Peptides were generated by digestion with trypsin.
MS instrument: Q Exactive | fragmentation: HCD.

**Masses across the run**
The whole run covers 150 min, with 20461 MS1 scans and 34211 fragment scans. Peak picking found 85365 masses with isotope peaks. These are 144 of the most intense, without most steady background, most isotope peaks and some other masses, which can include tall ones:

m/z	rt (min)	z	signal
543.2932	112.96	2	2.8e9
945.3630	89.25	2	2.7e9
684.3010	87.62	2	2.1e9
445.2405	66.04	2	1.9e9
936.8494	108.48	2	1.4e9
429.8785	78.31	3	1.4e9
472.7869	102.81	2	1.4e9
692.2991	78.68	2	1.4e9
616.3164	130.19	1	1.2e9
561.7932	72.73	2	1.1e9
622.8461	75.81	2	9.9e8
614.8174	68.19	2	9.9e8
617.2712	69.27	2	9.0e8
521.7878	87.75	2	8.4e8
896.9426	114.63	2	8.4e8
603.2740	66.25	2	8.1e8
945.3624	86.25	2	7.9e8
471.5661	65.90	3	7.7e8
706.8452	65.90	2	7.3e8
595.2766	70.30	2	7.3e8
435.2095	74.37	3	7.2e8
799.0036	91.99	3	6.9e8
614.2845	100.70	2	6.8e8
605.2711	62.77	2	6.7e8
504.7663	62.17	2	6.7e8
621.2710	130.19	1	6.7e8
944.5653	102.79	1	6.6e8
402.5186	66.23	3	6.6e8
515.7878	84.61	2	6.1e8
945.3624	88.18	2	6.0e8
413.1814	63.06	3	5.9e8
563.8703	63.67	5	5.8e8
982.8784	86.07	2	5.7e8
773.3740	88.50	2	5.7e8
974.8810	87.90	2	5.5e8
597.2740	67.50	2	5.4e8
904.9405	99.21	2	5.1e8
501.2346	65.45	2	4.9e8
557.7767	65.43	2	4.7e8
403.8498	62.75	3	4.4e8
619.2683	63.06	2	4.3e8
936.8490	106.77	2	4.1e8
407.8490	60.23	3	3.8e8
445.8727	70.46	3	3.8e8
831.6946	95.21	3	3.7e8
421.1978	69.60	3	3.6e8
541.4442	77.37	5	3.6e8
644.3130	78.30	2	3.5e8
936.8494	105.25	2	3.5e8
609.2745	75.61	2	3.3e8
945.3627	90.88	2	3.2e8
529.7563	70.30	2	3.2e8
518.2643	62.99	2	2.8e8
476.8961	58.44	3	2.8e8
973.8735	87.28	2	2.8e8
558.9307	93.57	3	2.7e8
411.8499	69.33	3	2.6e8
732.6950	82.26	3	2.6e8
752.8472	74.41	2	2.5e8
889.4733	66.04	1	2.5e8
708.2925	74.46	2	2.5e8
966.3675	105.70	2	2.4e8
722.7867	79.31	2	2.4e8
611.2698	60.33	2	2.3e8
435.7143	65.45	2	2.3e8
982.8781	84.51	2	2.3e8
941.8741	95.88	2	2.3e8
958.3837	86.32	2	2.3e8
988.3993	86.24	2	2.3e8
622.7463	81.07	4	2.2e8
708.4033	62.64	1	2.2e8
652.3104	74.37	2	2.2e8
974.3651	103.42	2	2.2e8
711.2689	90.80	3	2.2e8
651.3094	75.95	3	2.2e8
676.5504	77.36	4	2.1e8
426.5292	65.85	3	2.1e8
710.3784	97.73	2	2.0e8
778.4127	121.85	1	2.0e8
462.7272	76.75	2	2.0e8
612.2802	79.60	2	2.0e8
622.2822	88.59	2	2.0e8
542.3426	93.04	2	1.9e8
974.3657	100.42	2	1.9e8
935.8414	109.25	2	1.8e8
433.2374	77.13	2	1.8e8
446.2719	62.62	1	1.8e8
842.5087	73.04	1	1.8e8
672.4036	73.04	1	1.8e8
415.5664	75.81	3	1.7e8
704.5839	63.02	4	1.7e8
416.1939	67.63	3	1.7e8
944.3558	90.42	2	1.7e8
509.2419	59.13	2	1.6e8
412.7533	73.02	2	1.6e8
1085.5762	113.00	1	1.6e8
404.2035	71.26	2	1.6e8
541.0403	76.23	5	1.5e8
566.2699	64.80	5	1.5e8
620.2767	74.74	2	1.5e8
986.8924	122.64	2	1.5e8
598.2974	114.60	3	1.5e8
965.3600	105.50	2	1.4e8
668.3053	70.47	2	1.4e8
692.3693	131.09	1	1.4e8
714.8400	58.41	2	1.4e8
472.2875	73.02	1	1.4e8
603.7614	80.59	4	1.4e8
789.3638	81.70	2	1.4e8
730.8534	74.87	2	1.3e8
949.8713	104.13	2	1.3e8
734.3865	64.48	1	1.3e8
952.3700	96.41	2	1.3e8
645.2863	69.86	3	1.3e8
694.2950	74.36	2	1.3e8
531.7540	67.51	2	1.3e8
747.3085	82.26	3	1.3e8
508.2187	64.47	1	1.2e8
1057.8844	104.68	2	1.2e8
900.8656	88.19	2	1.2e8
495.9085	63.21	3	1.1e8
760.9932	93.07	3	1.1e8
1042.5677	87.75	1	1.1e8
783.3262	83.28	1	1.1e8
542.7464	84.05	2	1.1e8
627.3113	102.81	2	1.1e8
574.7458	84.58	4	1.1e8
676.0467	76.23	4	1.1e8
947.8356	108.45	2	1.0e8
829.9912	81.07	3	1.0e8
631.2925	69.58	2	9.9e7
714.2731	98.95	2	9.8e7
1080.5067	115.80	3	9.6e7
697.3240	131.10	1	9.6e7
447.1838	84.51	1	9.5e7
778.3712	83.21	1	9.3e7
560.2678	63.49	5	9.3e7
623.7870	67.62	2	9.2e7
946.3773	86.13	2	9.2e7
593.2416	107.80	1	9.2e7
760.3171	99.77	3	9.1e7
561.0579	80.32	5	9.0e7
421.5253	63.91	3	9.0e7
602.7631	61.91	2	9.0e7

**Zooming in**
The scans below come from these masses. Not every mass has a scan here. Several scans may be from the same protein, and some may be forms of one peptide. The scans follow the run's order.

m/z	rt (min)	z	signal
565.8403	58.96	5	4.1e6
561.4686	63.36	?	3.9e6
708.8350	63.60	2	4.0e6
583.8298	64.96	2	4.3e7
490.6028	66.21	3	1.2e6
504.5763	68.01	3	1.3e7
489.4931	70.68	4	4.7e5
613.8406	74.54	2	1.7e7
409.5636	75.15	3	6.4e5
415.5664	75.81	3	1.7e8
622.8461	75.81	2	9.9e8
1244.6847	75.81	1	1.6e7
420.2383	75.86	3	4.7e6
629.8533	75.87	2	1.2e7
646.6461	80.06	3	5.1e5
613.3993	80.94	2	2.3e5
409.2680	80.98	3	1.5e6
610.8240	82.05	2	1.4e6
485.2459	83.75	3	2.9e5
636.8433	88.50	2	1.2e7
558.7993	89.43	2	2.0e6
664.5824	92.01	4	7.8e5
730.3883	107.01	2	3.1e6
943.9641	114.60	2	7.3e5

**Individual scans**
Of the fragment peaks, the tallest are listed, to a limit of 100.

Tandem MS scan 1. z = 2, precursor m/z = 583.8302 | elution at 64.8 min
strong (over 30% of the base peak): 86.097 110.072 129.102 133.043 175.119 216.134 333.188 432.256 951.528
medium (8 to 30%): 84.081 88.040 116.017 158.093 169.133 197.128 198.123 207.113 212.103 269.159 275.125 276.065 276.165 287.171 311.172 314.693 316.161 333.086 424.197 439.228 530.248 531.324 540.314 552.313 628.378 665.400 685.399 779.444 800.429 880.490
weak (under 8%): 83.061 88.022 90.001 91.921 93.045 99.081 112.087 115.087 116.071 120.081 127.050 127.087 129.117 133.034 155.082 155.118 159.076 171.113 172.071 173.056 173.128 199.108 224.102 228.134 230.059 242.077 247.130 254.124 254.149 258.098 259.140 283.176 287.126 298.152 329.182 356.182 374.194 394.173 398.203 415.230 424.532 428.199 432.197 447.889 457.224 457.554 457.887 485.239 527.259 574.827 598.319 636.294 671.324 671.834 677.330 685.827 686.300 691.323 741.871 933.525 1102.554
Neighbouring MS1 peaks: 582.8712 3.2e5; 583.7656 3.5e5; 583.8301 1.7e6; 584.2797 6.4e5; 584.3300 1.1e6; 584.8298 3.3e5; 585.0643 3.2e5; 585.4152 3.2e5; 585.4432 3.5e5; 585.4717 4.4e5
Peaks accounted for: 175.119 -> y1, 276.165 -> y2, 439.228 -> y3, 552.313 -> y4, 665.400 -> y5, 779.444 -> y6, 158.093 -> y1-NH3, 259.140 -> y2-NH3, 283.176 -> b3-H2O, 485.239 -> b5-NH3, 598.319 -> b6-NH3, 574.827 -> precursor-H2O^2, 84.081 -> immonium K-NH3, 86.097 -> immonium L/I, 112.087 -> immonium R-NH3
Possible sequences:
#1 TKASNLLYTR	0.80
#2 KTASNLLYTR	0.10

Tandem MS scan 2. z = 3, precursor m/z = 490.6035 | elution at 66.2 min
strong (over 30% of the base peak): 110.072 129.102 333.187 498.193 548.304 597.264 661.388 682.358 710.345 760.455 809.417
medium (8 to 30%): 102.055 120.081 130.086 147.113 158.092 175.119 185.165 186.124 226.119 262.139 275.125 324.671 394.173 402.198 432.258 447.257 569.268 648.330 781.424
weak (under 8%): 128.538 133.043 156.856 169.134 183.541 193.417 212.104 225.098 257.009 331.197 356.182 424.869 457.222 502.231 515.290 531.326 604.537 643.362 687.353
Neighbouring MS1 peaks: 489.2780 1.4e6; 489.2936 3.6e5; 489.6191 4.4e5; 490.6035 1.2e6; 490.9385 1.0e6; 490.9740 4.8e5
Peaks accounted for: 147.113 -> y1, 262.139 -> y2, 447.257 -> y4, 548.304 -> y5, 661.388 -> y6, 331.197 -> y6^2, 760.455 -> y7, 498.193 -> b4, 597.264 -> b5, 710.345 -> b6, 809.417 -> b7, 129.102 -> y1-H2O, 130.086 -> y1-NH3, 569.268 -> a5, 781.424 -> a7, 186.124 -> int. GK, 402.198 -> int. TGKD, 102.055 -> immonium E
Possible sequences:
#1 RD(-h2o)DEVIVLTGKDK	0.40
#2 RDD(-h2o)EVIVLTGKDK	0.40
#3 RDDE(-h2o)VIVLTGKDK	0.10

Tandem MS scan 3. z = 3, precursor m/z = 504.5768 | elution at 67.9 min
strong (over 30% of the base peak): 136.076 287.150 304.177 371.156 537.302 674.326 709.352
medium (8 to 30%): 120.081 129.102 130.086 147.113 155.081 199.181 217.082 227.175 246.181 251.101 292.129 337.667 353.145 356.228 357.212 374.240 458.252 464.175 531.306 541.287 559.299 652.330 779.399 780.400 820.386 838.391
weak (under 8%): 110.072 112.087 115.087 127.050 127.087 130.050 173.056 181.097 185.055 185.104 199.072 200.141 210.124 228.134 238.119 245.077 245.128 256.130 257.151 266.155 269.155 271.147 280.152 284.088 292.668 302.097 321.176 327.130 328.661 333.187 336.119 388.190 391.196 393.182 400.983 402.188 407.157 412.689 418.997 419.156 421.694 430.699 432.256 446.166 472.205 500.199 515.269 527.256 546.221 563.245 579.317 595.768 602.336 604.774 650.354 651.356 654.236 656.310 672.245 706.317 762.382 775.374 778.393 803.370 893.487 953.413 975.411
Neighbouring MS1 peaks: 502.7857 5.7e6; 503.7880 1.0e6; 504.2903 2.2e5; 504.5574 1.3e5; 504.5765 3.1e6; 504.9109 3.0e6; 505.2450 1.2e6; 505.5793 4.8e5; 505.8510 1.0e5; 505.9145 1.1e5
Peaks accounted for: none made
Possible sequences: unassigned

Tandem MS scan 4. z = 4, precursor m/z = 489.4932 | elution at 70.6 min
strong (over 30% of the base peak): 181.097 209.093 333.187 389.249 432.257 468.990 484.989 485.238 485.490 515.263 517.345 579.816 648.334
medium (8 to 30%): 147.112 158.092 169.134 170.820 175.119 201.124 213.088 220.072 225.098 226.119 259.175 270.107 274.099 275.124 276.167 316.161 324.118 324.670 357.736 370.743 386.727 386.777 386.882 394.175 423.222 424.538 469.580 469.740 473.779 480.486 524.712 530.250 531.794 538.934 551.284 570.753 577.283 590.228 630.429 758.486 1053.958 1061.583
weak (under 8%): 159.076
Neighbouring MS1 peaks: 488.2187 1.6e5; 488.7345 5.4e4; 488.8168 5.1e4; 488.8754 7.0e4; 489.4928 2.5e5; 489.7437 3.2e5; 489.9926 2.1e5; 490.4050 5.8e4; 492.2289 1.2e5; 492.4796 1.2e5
Peaks accounted for: 175.119 -> y1, 276.167 -> y2, 389.249 -> y3, 517.345 -> y4, 259.175 -> y4^2, 630.429 -> y5, 758.486 -> y6, 473.779 -> y8^2, 1061.583 -> y9, 579.816 -> y10^2, 386.882 -> y10^3, 515.263 -> y13^3, 577.283 -> y15^3, 226.119 -> b2, 158.092 -> y1-NH3, 370.743 -> y6-H2O^2, 209.093 -> b2-NH3, 324.118 -> b3-NH3, 394.175 -> b4-H2O, 524.712 -> b10-H2O^2, 590.228 -> b11-H2O^2, 484.989 -> precursor-H2O^4, 485.238 -> precursor-NH3^4, 213.088 -> int. PD, 270.107 -> int. PDG, 485.490 -> precursor-NH3^4+i
Possible sequences:
#1 QPDAM(ox)THPDGMQIKITR	0.99

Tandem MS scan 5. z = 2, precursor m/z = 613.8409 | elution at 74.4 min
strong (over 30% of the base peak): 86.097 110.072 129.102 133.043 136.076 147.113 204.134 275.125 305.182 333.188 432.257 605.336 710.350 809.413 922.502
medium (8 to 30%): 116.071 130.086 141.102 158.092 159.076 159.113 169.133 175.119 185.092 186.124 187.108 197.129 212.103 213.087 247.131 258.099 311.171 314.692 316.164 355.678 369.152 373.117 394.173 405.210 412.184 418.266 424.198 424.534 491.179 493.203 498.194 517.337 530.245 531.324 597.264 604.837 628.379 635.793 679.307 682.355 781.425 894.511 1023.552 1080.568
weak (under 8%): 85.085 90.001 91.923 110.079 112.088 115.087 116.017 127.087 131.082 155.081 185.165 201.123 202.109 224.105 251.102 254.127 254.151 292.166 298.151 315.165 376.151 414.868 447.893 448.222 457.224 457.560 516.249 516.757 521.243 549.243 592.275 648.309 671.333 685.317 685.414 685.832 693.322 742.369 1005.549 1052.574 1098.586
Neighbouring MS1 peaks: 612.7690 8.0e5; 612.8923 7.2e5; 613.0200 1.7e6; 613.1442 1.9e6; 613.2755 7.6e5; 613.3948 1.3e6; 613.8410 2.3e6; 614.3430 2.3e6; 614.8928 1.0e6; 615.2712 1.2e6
Peaks accounted for: 147.113 -> y1, 204.134 -> y2, 305.182 -> y3, 418.266 -> y4, 517.337 -> y5, 254.127 -> b2, 369.152 -> b3, 498.194 -> b4, 597.264 -> b5, 710.350 -> b6, 355.678 -> b6^2, 809.413 -> b7, 405.210 -> b7^2, 922.502 -> b8, 1023.552 -> b9, 1080.568 -> b10, 129.102 -> y1-H2O, 130.086 -> y1-NH3, 186.124 -> y2-H2O, 187.108 -> y2-NH3, 1052.574 -> y10-H2O, 693.322 -> b6-NH3, 1005.549 -> b9-H2O, 682.355 -> a6, 781.425 -> a7, 604.837 -> precursor-H2O^2, 605.336 -> precursor-NH3^2, 86.097 -> immonium L/I, 112.088 -> immonium R-NH3
Possible sequences:
#1 RD(-h2o)DEVIVLTGK	0.75
#2 RDD(-h2o)EVIVLTGK	0.15

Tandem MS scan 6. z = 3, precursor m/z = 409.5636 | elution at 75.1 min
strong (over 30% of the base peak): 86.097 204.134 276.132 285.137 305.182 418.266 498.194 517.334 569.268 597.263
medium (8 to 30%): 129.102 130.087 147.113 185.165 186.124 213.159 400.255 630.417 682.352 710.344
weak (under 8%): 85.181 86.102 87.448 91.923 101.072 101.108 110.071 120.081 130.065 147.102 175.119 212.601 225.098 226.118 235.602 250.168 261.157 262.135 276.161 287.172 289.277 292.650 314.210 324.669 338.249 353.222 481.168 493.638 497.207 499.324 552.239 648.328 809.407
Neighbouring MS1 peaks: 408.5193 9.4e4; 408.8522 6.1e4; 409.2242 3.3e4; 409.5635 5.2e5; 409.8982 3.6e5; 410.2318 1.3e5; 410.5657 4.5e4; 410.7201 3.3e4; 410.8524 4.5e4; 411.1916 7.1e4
Peaks accounted for: 147.113 -> y1, 204.134 -> y2, 305.182 -> y3, 418.266 -> y4, 517.334 -> y5, 630.417 -> y6, 498.194 -> b4, 597.263 -> b5, 710.344 -> b6, 809.407 -> b7, 129.102 -> y1-H2O, 130.087 -> y1-NH3, 186.124 -> y2-H2O, 287.172 -> y3-H2O, 400.255 -> y4-H2O, 499.324 -> y5-H2O, 250.168 -> y5-H2O^2, 481.168 -> b4-NH3, 569.268 -> a5, 682.352 -> a6, 185.165 -> int. VI-CO, 213.159 -> int. VI, 314.210 -> int. VLT, 86.097 -> immonium L/I, 101.108 -> immonium K
Possible sequences:
#1 RD(-h2o)DEVIVLTGK	0.40
#2 RDD(-h2o)EVIVLTGK	0.40
#3 RDDE(-h2o)VIVLTGK	0.10

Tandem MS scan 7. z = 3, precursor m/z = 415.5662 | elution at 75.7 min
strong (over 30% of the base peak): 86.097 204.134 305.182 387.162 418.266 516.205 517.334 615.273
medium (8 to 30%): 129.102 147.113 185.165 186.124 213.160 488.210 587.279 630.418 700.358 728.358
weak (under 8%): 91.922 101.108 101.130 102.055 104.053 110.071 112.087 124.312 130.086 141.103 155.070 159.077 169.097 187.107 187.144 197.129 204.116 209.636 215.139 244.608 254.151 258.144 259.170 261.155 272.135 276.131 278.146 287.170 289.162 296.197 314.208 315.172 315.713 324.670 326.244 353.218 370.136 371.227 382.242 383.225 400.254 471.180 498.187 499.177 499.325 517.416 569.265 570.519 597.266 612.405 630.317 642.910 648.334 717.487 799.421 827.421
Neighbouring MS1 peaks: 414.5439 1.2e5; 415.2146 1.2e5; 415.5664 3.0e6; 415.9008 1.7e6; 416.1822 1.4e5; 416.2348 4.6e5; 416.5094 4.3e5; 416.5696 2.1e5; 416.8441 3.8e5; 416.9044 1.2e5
Peaks accounted for: 147.113 -> y1, 204.134 -> y2, 305.182 -> y3, 418.266 -> y4, 209.636 -> y4^2, 517.334 -> y5, 259.170 -> y5^2, 630.418 -> y6, 315.713 -> y6^2, 272.135 -> b2, 387.162 -> b3, 516.205 -> b4, 615.273 -> b5, 728.358 -> b6, 827.421 -> b7, 129.102 -> y1-H2O, 130.086 -> y1-NH3, 186.124 -> y2-H2O, 187.107 -> y2-NH3, 287.170 -> y3-H2O, 400.254 -> y4-H2O, 499.325 -> y5-H2O, 612.405 -> y6-H2O, 370.136 -> b3-NH3, 499.177 -> b4-NH3, 597.266 -> b5-H2O, 488.210 -> a4, 587.279 -> a5, 700.358 -> a6, 159.077 -> int. TG, 185.165 -> int. VI-CO, 187.144 -> int. LT-CO, 197.129 -> int. LT-H2O, 213.160 -> int. VI, 215.139 -> int. LT, 296.197 -> int. VLT-H2O, 314.208 -> int. VLT, 326.244 -> int. IVL, 371.227 -> int. VLTG, 86.097 -> immonium L/I, 101.108 -> immonium K, 102.055 -> immonium E, 112.087 -> immonium R-NH3
Possible sequences:
#1 RDDEVIVLTGK	0.99

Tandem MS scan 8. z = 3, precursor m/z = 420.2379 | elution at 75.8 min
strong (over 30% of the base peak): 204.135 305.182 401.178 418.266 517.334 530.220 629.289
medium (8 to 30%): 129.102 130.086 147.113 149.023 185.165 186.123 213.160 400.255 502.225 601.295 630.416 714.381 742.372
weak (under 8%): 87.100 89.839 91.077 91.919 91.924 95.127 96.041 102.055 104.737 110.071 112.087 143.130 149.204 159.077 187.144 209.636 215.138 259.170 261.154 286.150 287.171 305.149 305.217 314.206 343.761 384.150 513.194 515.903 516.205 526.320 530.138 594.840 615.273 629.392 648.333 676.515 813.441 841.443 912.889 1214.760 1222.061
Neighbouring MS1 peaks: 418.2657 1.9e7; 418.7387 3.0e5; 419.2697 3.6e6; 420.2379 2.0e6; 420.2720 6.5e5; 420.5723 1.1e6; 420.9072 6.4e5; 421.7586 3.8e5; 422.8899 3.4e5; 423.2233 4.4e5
Peaks accounted for: 147.113 -> y1, 204.135 -> y2, 305.182 -> y3, 418.266 -> y4, 209.636 -> y4^2, 517.334 -> y5, 259.170 -> y5^2, 630.416 -> y6, 286.150 -> b2, 401.178 -> b3, 530.220 -> b4, 629.289 -> b5, 742.372 -> b6, 841.443 -> b7, 129.102 -> y1-H2O, 130.086 -> y1-NH3, 186.123 -> y2-H2O, 287.171 -> y3-H2O, 400.255 -> y4-H2O, 384.150 -> b3-NH3, 513.194 -> b4-NH3, 502.225 -> a4, 601.295 -> a5, 714.381 -> a6, 813.441 -> a7, 159.077 -> int. TG, 185.165 -> int. VI-CO, 187.144 -> int. LT-CO, 213.160 -> int. VI, 215.138 -> int. LT, 314.206 -> int. VLT, 102.055 -> immonium E, 112.087 -> immonium R-NH3
Possible sequences:
#1 RD(me)DEVIVLTGK	0.45
#2 R(me)DDEVIVLTGK	0.40

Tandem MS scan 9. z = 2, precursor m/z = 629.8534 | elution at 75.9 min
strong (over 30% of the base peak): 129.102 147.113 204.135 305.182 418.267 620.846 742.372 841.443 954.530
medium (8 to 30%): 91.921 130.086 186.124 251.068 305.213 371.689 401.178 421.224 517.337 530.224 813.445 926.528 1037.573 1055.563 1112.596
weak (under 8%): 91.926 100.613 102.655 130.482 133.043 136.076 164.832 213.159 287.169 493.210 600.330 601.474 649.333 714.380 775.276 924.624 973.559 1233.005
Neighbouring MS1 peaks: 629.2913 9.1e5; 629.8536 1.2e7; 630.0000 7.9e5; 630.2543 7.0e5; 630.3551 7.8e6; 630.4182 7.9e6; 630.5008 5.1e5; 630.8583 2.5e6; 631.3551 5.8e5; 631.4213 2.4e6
Peaks accounted for: 147.113 -> y1, 204.135 -> y2, 305.182 -> y3, 418.267 -> y4, 517.337 -> y5, 973.559 -> y9, 401.178 -> b3, 530.224 -> b4, 742.372 -> b6, 371.689 -> b6^2, 841.443 -> b7, 421.224 -> b7^2, 954.530 -> b8, 1112.596 -> b10, 129.102 -> y1-H2O, 130.086 -> y1-NH3, 186.124 -> y2-H2O, 287.169 -> y3-H2O, 1037.573 -> b9-H2O, 714.380 -> a6, 813.445 -> a7, 926.528 -> a8, 620.846 -> precursor-H2O^2, 213.159 -> int. VI
Possible sequences:
#1 RD(me)DEVIVLTGK	0.45
#2 R(me)DDEVIVLTGK	0.40
#3 RDD(me)EVIVLTGK	0.05

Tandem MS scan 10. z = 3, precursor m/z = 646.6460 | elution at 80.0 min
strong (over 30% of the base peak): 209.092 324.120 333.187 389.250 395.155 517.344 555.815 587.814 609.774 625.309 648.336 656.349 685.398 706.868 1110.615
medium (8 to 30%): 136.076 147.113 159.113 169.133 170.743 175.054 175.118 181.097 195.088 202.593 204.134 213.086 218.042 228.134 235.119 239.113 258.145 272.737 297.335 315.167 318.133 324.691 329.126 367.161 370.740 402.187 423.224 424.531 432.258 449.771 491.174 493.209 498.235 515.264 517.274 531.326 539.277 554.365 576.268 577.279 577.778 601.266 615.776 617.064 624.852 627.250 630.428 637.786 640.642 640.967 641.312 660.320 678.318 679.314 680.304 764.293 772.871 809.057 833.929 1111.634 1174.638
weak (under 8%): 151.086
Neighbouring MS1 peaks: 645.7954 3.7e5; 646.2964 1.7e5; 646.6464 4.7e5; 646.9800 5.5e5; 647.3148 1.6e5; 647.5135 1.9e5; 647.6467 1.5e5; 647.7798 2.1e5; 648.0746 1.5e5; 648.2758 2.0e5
Against scan 4, this peptide measures about 17.03 Da lighter. The peaks in common include that scan's y1, y3, y4, y5 and y15^3. Shifted by that mass: scan 4's b2 to 209.092.
Peaks accounted for: 175.118 -> y1, 389.250 -> y3, 517.344 -> y4, 630.428 -> y5, 587.814 -> y10^2, 656.349 -> y11^2, 706.868 -> y12^2, 577.279 -> y15^3, 209.092 -> b2, 324.120 -> b3, 395.155 -> b4, 627.250 -> b6, 764.293 -> b7, 370.740 -> y6-H2O^2, 555.815 -> y10-CH4SO^2, 181.097 -> a2, 367.161 -> a4, 625.309 -> precursor-CH4SO^3, 640.642 -> precursor-H2O^3, 640.967 -> precursor-NH3^3
Possible sequences:
#1 (pyro)-QPDAMTHPDGM(ox)QIKITR	0.99

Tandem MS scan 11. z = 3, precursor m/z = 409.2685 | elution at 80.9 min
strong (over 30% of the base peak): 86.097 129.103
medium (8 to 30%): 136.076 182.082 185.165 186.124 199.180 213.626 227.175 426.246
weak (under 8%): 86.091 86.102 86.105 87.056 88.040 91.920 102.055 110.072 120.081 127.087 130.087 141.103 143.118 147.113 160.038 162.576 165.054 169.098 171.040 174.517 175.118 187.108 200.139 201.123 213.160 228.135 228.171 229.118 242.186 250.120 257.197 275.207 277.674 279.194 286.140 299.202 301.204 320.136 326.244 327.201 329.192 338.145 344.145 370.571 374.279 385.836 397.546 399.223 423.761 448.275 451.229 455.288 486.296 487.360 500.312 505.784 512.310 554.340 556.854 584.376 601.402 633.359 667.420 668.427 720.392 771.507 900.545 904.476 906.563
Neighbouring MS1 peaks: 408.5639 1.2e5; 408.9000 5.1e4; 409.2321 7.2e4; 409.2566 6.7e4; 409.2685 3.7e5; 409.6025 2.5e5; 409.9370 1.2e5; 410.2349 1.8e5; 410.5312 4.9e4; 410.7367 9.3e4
Peaks accounted for: 147.113 -> y1, 275.207 -> y2, 374.279 -> y3, 487.360 -> y4, 601.402 -> y5, 301.204 -> y5^2, 771.507 -> y7, 900.545 -> y8, 500.312 -> y9^2, 556.854 -> y10^2, 227.175 -> b2, 326.244 -> b3, 455.288 -> b4, 512.310 -> b5, 129.103 -> y1-H2O, 130.087 -> y1-NH3, 257.197 -> y2-H2O, 584.376 -> y5-NH3, 199.180 -> a2, 286.140 -> int. VEG, 327.201 -> int. NLV, 399.223 -> int. IVEG, 86.097 -> immonium L/I, 87.056 -> immonium N, 102.055 -> immonium E
Possible sequences:
#1 IIVEGINLVKK	0.99

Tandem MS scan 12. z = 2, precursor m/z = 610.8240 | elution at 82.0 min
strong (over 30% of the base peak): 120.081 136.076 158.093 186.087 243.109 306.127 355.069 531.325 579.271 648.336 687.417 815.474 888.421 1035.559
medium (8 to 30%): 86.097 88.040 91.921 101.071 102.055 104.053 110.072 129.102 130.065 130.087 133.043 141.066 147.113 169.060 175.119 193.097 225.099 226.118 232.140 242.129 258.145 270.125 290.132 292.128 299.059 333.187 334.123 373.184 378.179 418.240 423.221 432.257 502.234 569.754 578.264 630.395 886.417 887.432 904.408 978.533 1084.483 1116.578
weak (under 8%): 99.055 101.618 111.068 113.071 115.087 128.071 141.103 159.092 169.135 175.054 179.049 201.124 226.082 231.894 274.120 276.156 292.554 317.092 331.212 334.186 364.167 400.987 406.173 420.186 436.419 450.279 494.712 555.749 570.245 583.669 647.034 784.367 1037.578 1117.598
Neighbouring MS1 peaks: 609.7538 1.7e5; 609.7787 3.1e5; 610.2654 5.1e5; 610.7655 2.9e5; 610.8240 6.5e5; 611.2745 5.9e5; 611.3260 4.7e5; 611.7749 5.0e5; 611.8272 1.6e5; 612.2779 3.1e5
Peaks accounted for: 175.119 -> y1, 232.140 -> y2, 331.212 -> y3, 418.240 -> y4, 531.325 -> y5, 630.395 -> y6, 687.417 -> y7, 815.474 -> y8, 978.533 -> y9, 1035.559 -> y10, 186.087 -> b2, 243.109 -> b3, 406.173 -> b4, 169.060 -> b2-NH3, 225.099 -> b3-H2O, 226.082 -> b3-NH3, 158.093 -> a2, 378.179 -> a4, 201.124 -> int. LS, 292.128 -> int. YQ, 420.186 -> int. AGYQ, 86.097 -> immonium L/I, 101.071 -> immonium Q, 136.076 -> immonium Y
Possible sequences:
#1 NAGYQGVLSVGR	0.99

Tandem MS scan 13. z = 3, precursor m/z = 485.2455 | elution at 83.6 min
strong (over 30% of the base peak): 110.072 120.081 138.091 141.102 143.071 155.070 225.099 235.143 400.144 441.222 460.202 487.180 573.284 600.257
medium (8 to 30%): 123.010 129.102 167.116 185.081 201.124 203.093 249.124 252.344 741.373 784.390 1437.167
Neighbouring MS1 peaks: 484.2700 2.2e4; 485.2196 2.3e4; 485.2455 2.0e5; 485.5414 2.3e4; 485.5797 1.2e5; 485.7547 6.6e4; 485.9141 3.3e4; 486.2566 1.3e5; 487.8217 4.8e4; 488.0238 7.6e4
Peaks accounted for: 400.144 -> y3, 487.180 -> y4, 600.257 -> y5, 784.390 -> y7, 441.222 -> y8^2, 460.202 -> b4, 573.284 -> b5, 741.373 -> b7, 110.072 -> immonium H
Possible sequences:
#1 KDDTIPAILSHN(deam)E	0.90

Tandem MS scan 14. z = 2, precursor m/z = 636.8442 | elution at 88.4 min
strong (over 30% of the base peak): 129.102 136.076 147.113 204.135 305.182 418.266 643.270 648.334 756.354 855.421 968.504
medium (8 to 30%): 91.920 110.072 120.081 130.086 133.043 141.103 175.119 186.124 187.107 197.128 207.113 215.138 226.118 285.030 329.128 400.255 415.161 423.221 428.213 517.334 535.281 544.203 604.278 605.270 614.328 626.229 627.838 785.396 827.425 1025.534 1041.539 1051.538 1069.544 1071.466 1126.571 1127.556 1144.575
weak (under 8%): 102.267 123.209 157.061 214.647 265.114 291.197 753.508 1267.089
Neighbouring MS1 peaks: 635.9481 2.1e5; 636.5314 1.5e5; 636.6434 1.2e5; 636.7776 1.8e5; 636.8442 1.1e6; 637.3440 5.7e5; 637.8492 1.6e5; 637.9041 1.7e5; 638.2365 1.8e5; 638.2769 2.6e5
Against scan 7, the neutral mass is about 28.00 Da heavier. Recurring here: that scan's y1, y2, y3, y4 and y5. Shifted by that mass: that scan's b3 to 415.161, b4 to 544.203, b5 to 643.270, b6 to 756.354, b7 to 855.421.
Peaks accounted for: 147.113 -> y1, 204.135 -> y2, 305.182 -> y3, 418.266 -> y4, 517.334 -> y5, 415.161 -> b3, 544.203 -> b4, 643.270 -> b5, 756.354 -> b6, 855.421 -> b7, 428.213 -> b7^2, 968.504 -> b8, 1069.544 -> b9, 535.281 -> b9^2, 1126.571 -> b10, 129.102 -> y1-H2O, 130.086 -> y1-NH3, 186.124 -> y2-H2O, 187.107 -> y2-NH3, 400.255 -> y4-H2O, 1051.538 -> b9-H2O, 827.425 -> a7, 627.838 -> precursor-H2O^2, 197.128 -> int. LT-H2O, 215.138 -> int. LT
Possible sequences:
#1 (fo)-RDDEVIVLTGK	0.65

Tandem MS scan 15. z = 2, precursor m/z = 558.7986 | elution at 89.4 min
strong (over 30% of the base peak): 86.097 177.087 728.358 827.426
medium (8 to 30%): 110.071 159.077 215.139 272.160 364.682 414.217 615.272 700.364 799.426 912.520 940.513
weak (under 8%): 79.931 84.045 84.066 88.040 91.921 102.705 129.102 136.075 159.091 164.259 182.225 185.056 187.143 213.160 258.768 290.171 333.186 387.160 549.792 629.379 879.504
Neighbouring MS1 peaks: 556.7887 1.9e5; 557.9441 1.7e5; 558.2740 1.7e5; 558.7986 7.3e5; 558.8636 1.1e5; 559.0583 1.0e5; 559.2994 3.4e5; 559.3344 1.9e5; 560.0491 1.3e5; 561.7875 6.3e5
Against scan 7, the neutral mass is about 128.09 Da lighter. The peaks in common include that scan's b3, b5, b6 and b7. Moved by the same mass: that scan's y3 to 177.087 (y2 here), y4 to 290.171 (y3 here).
Peaks accounted for: 177.087 -> y2, 290.171 -> y3, 387.160 -> b3, 615.272 -> b5, 728.358 -> b6, 364.682 -> b6^2, 827.426 -> b7, 414.217 -> b7^2, 940.513 -> b8, 159.077 -> y2-H2O, 272.160 -> y3-H2O, 700.364 -> a6, 799.426 -> a7, 912.520 -> a8, 549.792 -> precursor-H2O^2, 187.143 -> int. LT-CO, 213.160 -> int. VI, 215.139 -> int. LT, 84.045 -> immonium E-H2O, 86.097 -> immonium L/I, 88.040 -> immonium D
Possible sequences:
#1 RDDEVIVLTG	0.99

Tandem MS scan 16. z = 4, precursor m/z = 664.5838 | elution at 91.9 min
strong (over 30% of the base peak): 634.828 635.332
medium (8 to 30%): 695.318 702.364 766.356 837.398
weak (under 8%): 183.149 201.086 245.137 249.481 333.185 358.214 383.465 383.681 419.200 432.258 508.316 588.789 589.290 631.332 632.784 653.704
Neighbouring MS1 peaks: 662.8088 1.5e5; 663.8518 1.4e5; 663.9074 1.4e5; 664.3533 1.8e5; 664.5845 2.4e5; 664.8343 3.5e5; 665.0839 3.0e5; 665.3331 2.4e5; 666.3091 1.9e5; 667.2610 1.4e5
Peaks accounted for: none made
Possible sequences: unassigned

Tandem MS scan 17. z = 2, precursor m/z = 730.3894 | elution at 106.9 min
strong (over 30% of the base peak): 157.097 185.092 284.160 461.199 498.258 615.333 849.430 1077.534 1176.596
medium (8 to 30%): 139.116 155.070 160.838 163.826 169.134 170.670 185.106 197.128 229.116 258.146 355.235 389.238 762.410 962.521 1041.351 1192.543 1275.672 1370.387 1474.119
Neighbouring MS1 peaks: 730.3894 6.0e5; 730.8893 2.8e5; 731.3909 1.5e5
Peaks accounted for: none made
Possible sequences: none found

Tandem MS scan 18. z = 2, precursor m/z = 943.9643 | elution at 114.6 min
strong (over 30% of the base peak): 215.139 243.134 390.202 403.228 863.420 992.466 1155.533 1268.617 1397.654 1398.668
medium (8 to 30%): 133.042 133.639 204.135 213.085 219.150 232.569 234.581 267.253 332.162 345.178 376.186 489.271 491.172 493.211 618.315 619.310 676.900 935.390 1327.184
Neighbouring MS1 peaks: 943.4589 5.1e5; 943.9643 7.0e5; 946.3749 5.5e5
Peaks accounted for: 403.228 -> y4, 619.310 -> y6, 863.420 -> y8, 992.466 -> y9, 1155.533 -> y10, 1268.617 -> y11, 1397.654 -> y12, 243.134 -> b2, 390.202 -> b3, 489.271 -> b4, 618.315 -> b5, 215.139 -> a2, 332.162 -> int. PFS, 376.186 -> int. EFV, 1398.668 -> y12+i
Possible sequences:
#1 IEFVEIYEPFSEGQAK as its M+1 isotope	0.99

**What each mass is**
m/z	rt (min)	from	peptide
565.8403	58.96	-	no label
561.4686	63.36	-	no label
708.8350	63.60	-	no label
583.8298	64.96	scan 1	TKASNLLYTR (uncertain)
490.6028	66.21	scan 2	RD(-h2o)DEVIVLTGKDK (site uncertain)
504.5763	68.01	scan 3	no label
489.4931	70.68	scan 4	QPDAM(ox)THPDGMQIKITR
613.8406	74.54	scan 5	RD(-h2o)DEVIVLTGK (site uncertain)
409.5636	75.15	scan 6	RD(-h2o)DEVIVLTGK (site uncertain)
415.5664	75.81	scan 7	RDDEVIVLTGK
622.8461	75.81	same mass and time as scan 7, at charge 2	RDDEVIVLTGK
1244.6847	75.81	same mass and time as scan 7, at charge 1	RDDEVIVLTGK
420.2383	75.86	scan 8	RD(me)DEVIVLTGK (site uncertain)
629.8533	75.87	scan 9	RD(me)DEVIVLTGK (site uncertain)
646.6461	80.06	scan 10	(pyro)-QPDAMTHPDGM(ox)QIKITR
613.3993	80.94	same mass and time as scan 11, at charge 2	IIVEGINLVKK
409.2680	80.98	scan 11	IIVEGINLVKK
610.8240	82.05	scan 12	NAGYQGVLSVGR
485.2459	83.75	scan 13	KDDTIPAILSHN(deam)E
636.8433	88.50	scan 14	(fo)-RDDEVIVLTGK (uncertain)
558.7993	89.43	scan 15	RDDEVIVLTG
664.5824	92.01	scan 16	no label
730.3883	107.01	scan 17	no label
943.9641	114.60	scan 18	IEFVEIYEPFSEGQAK as its M+1 isotope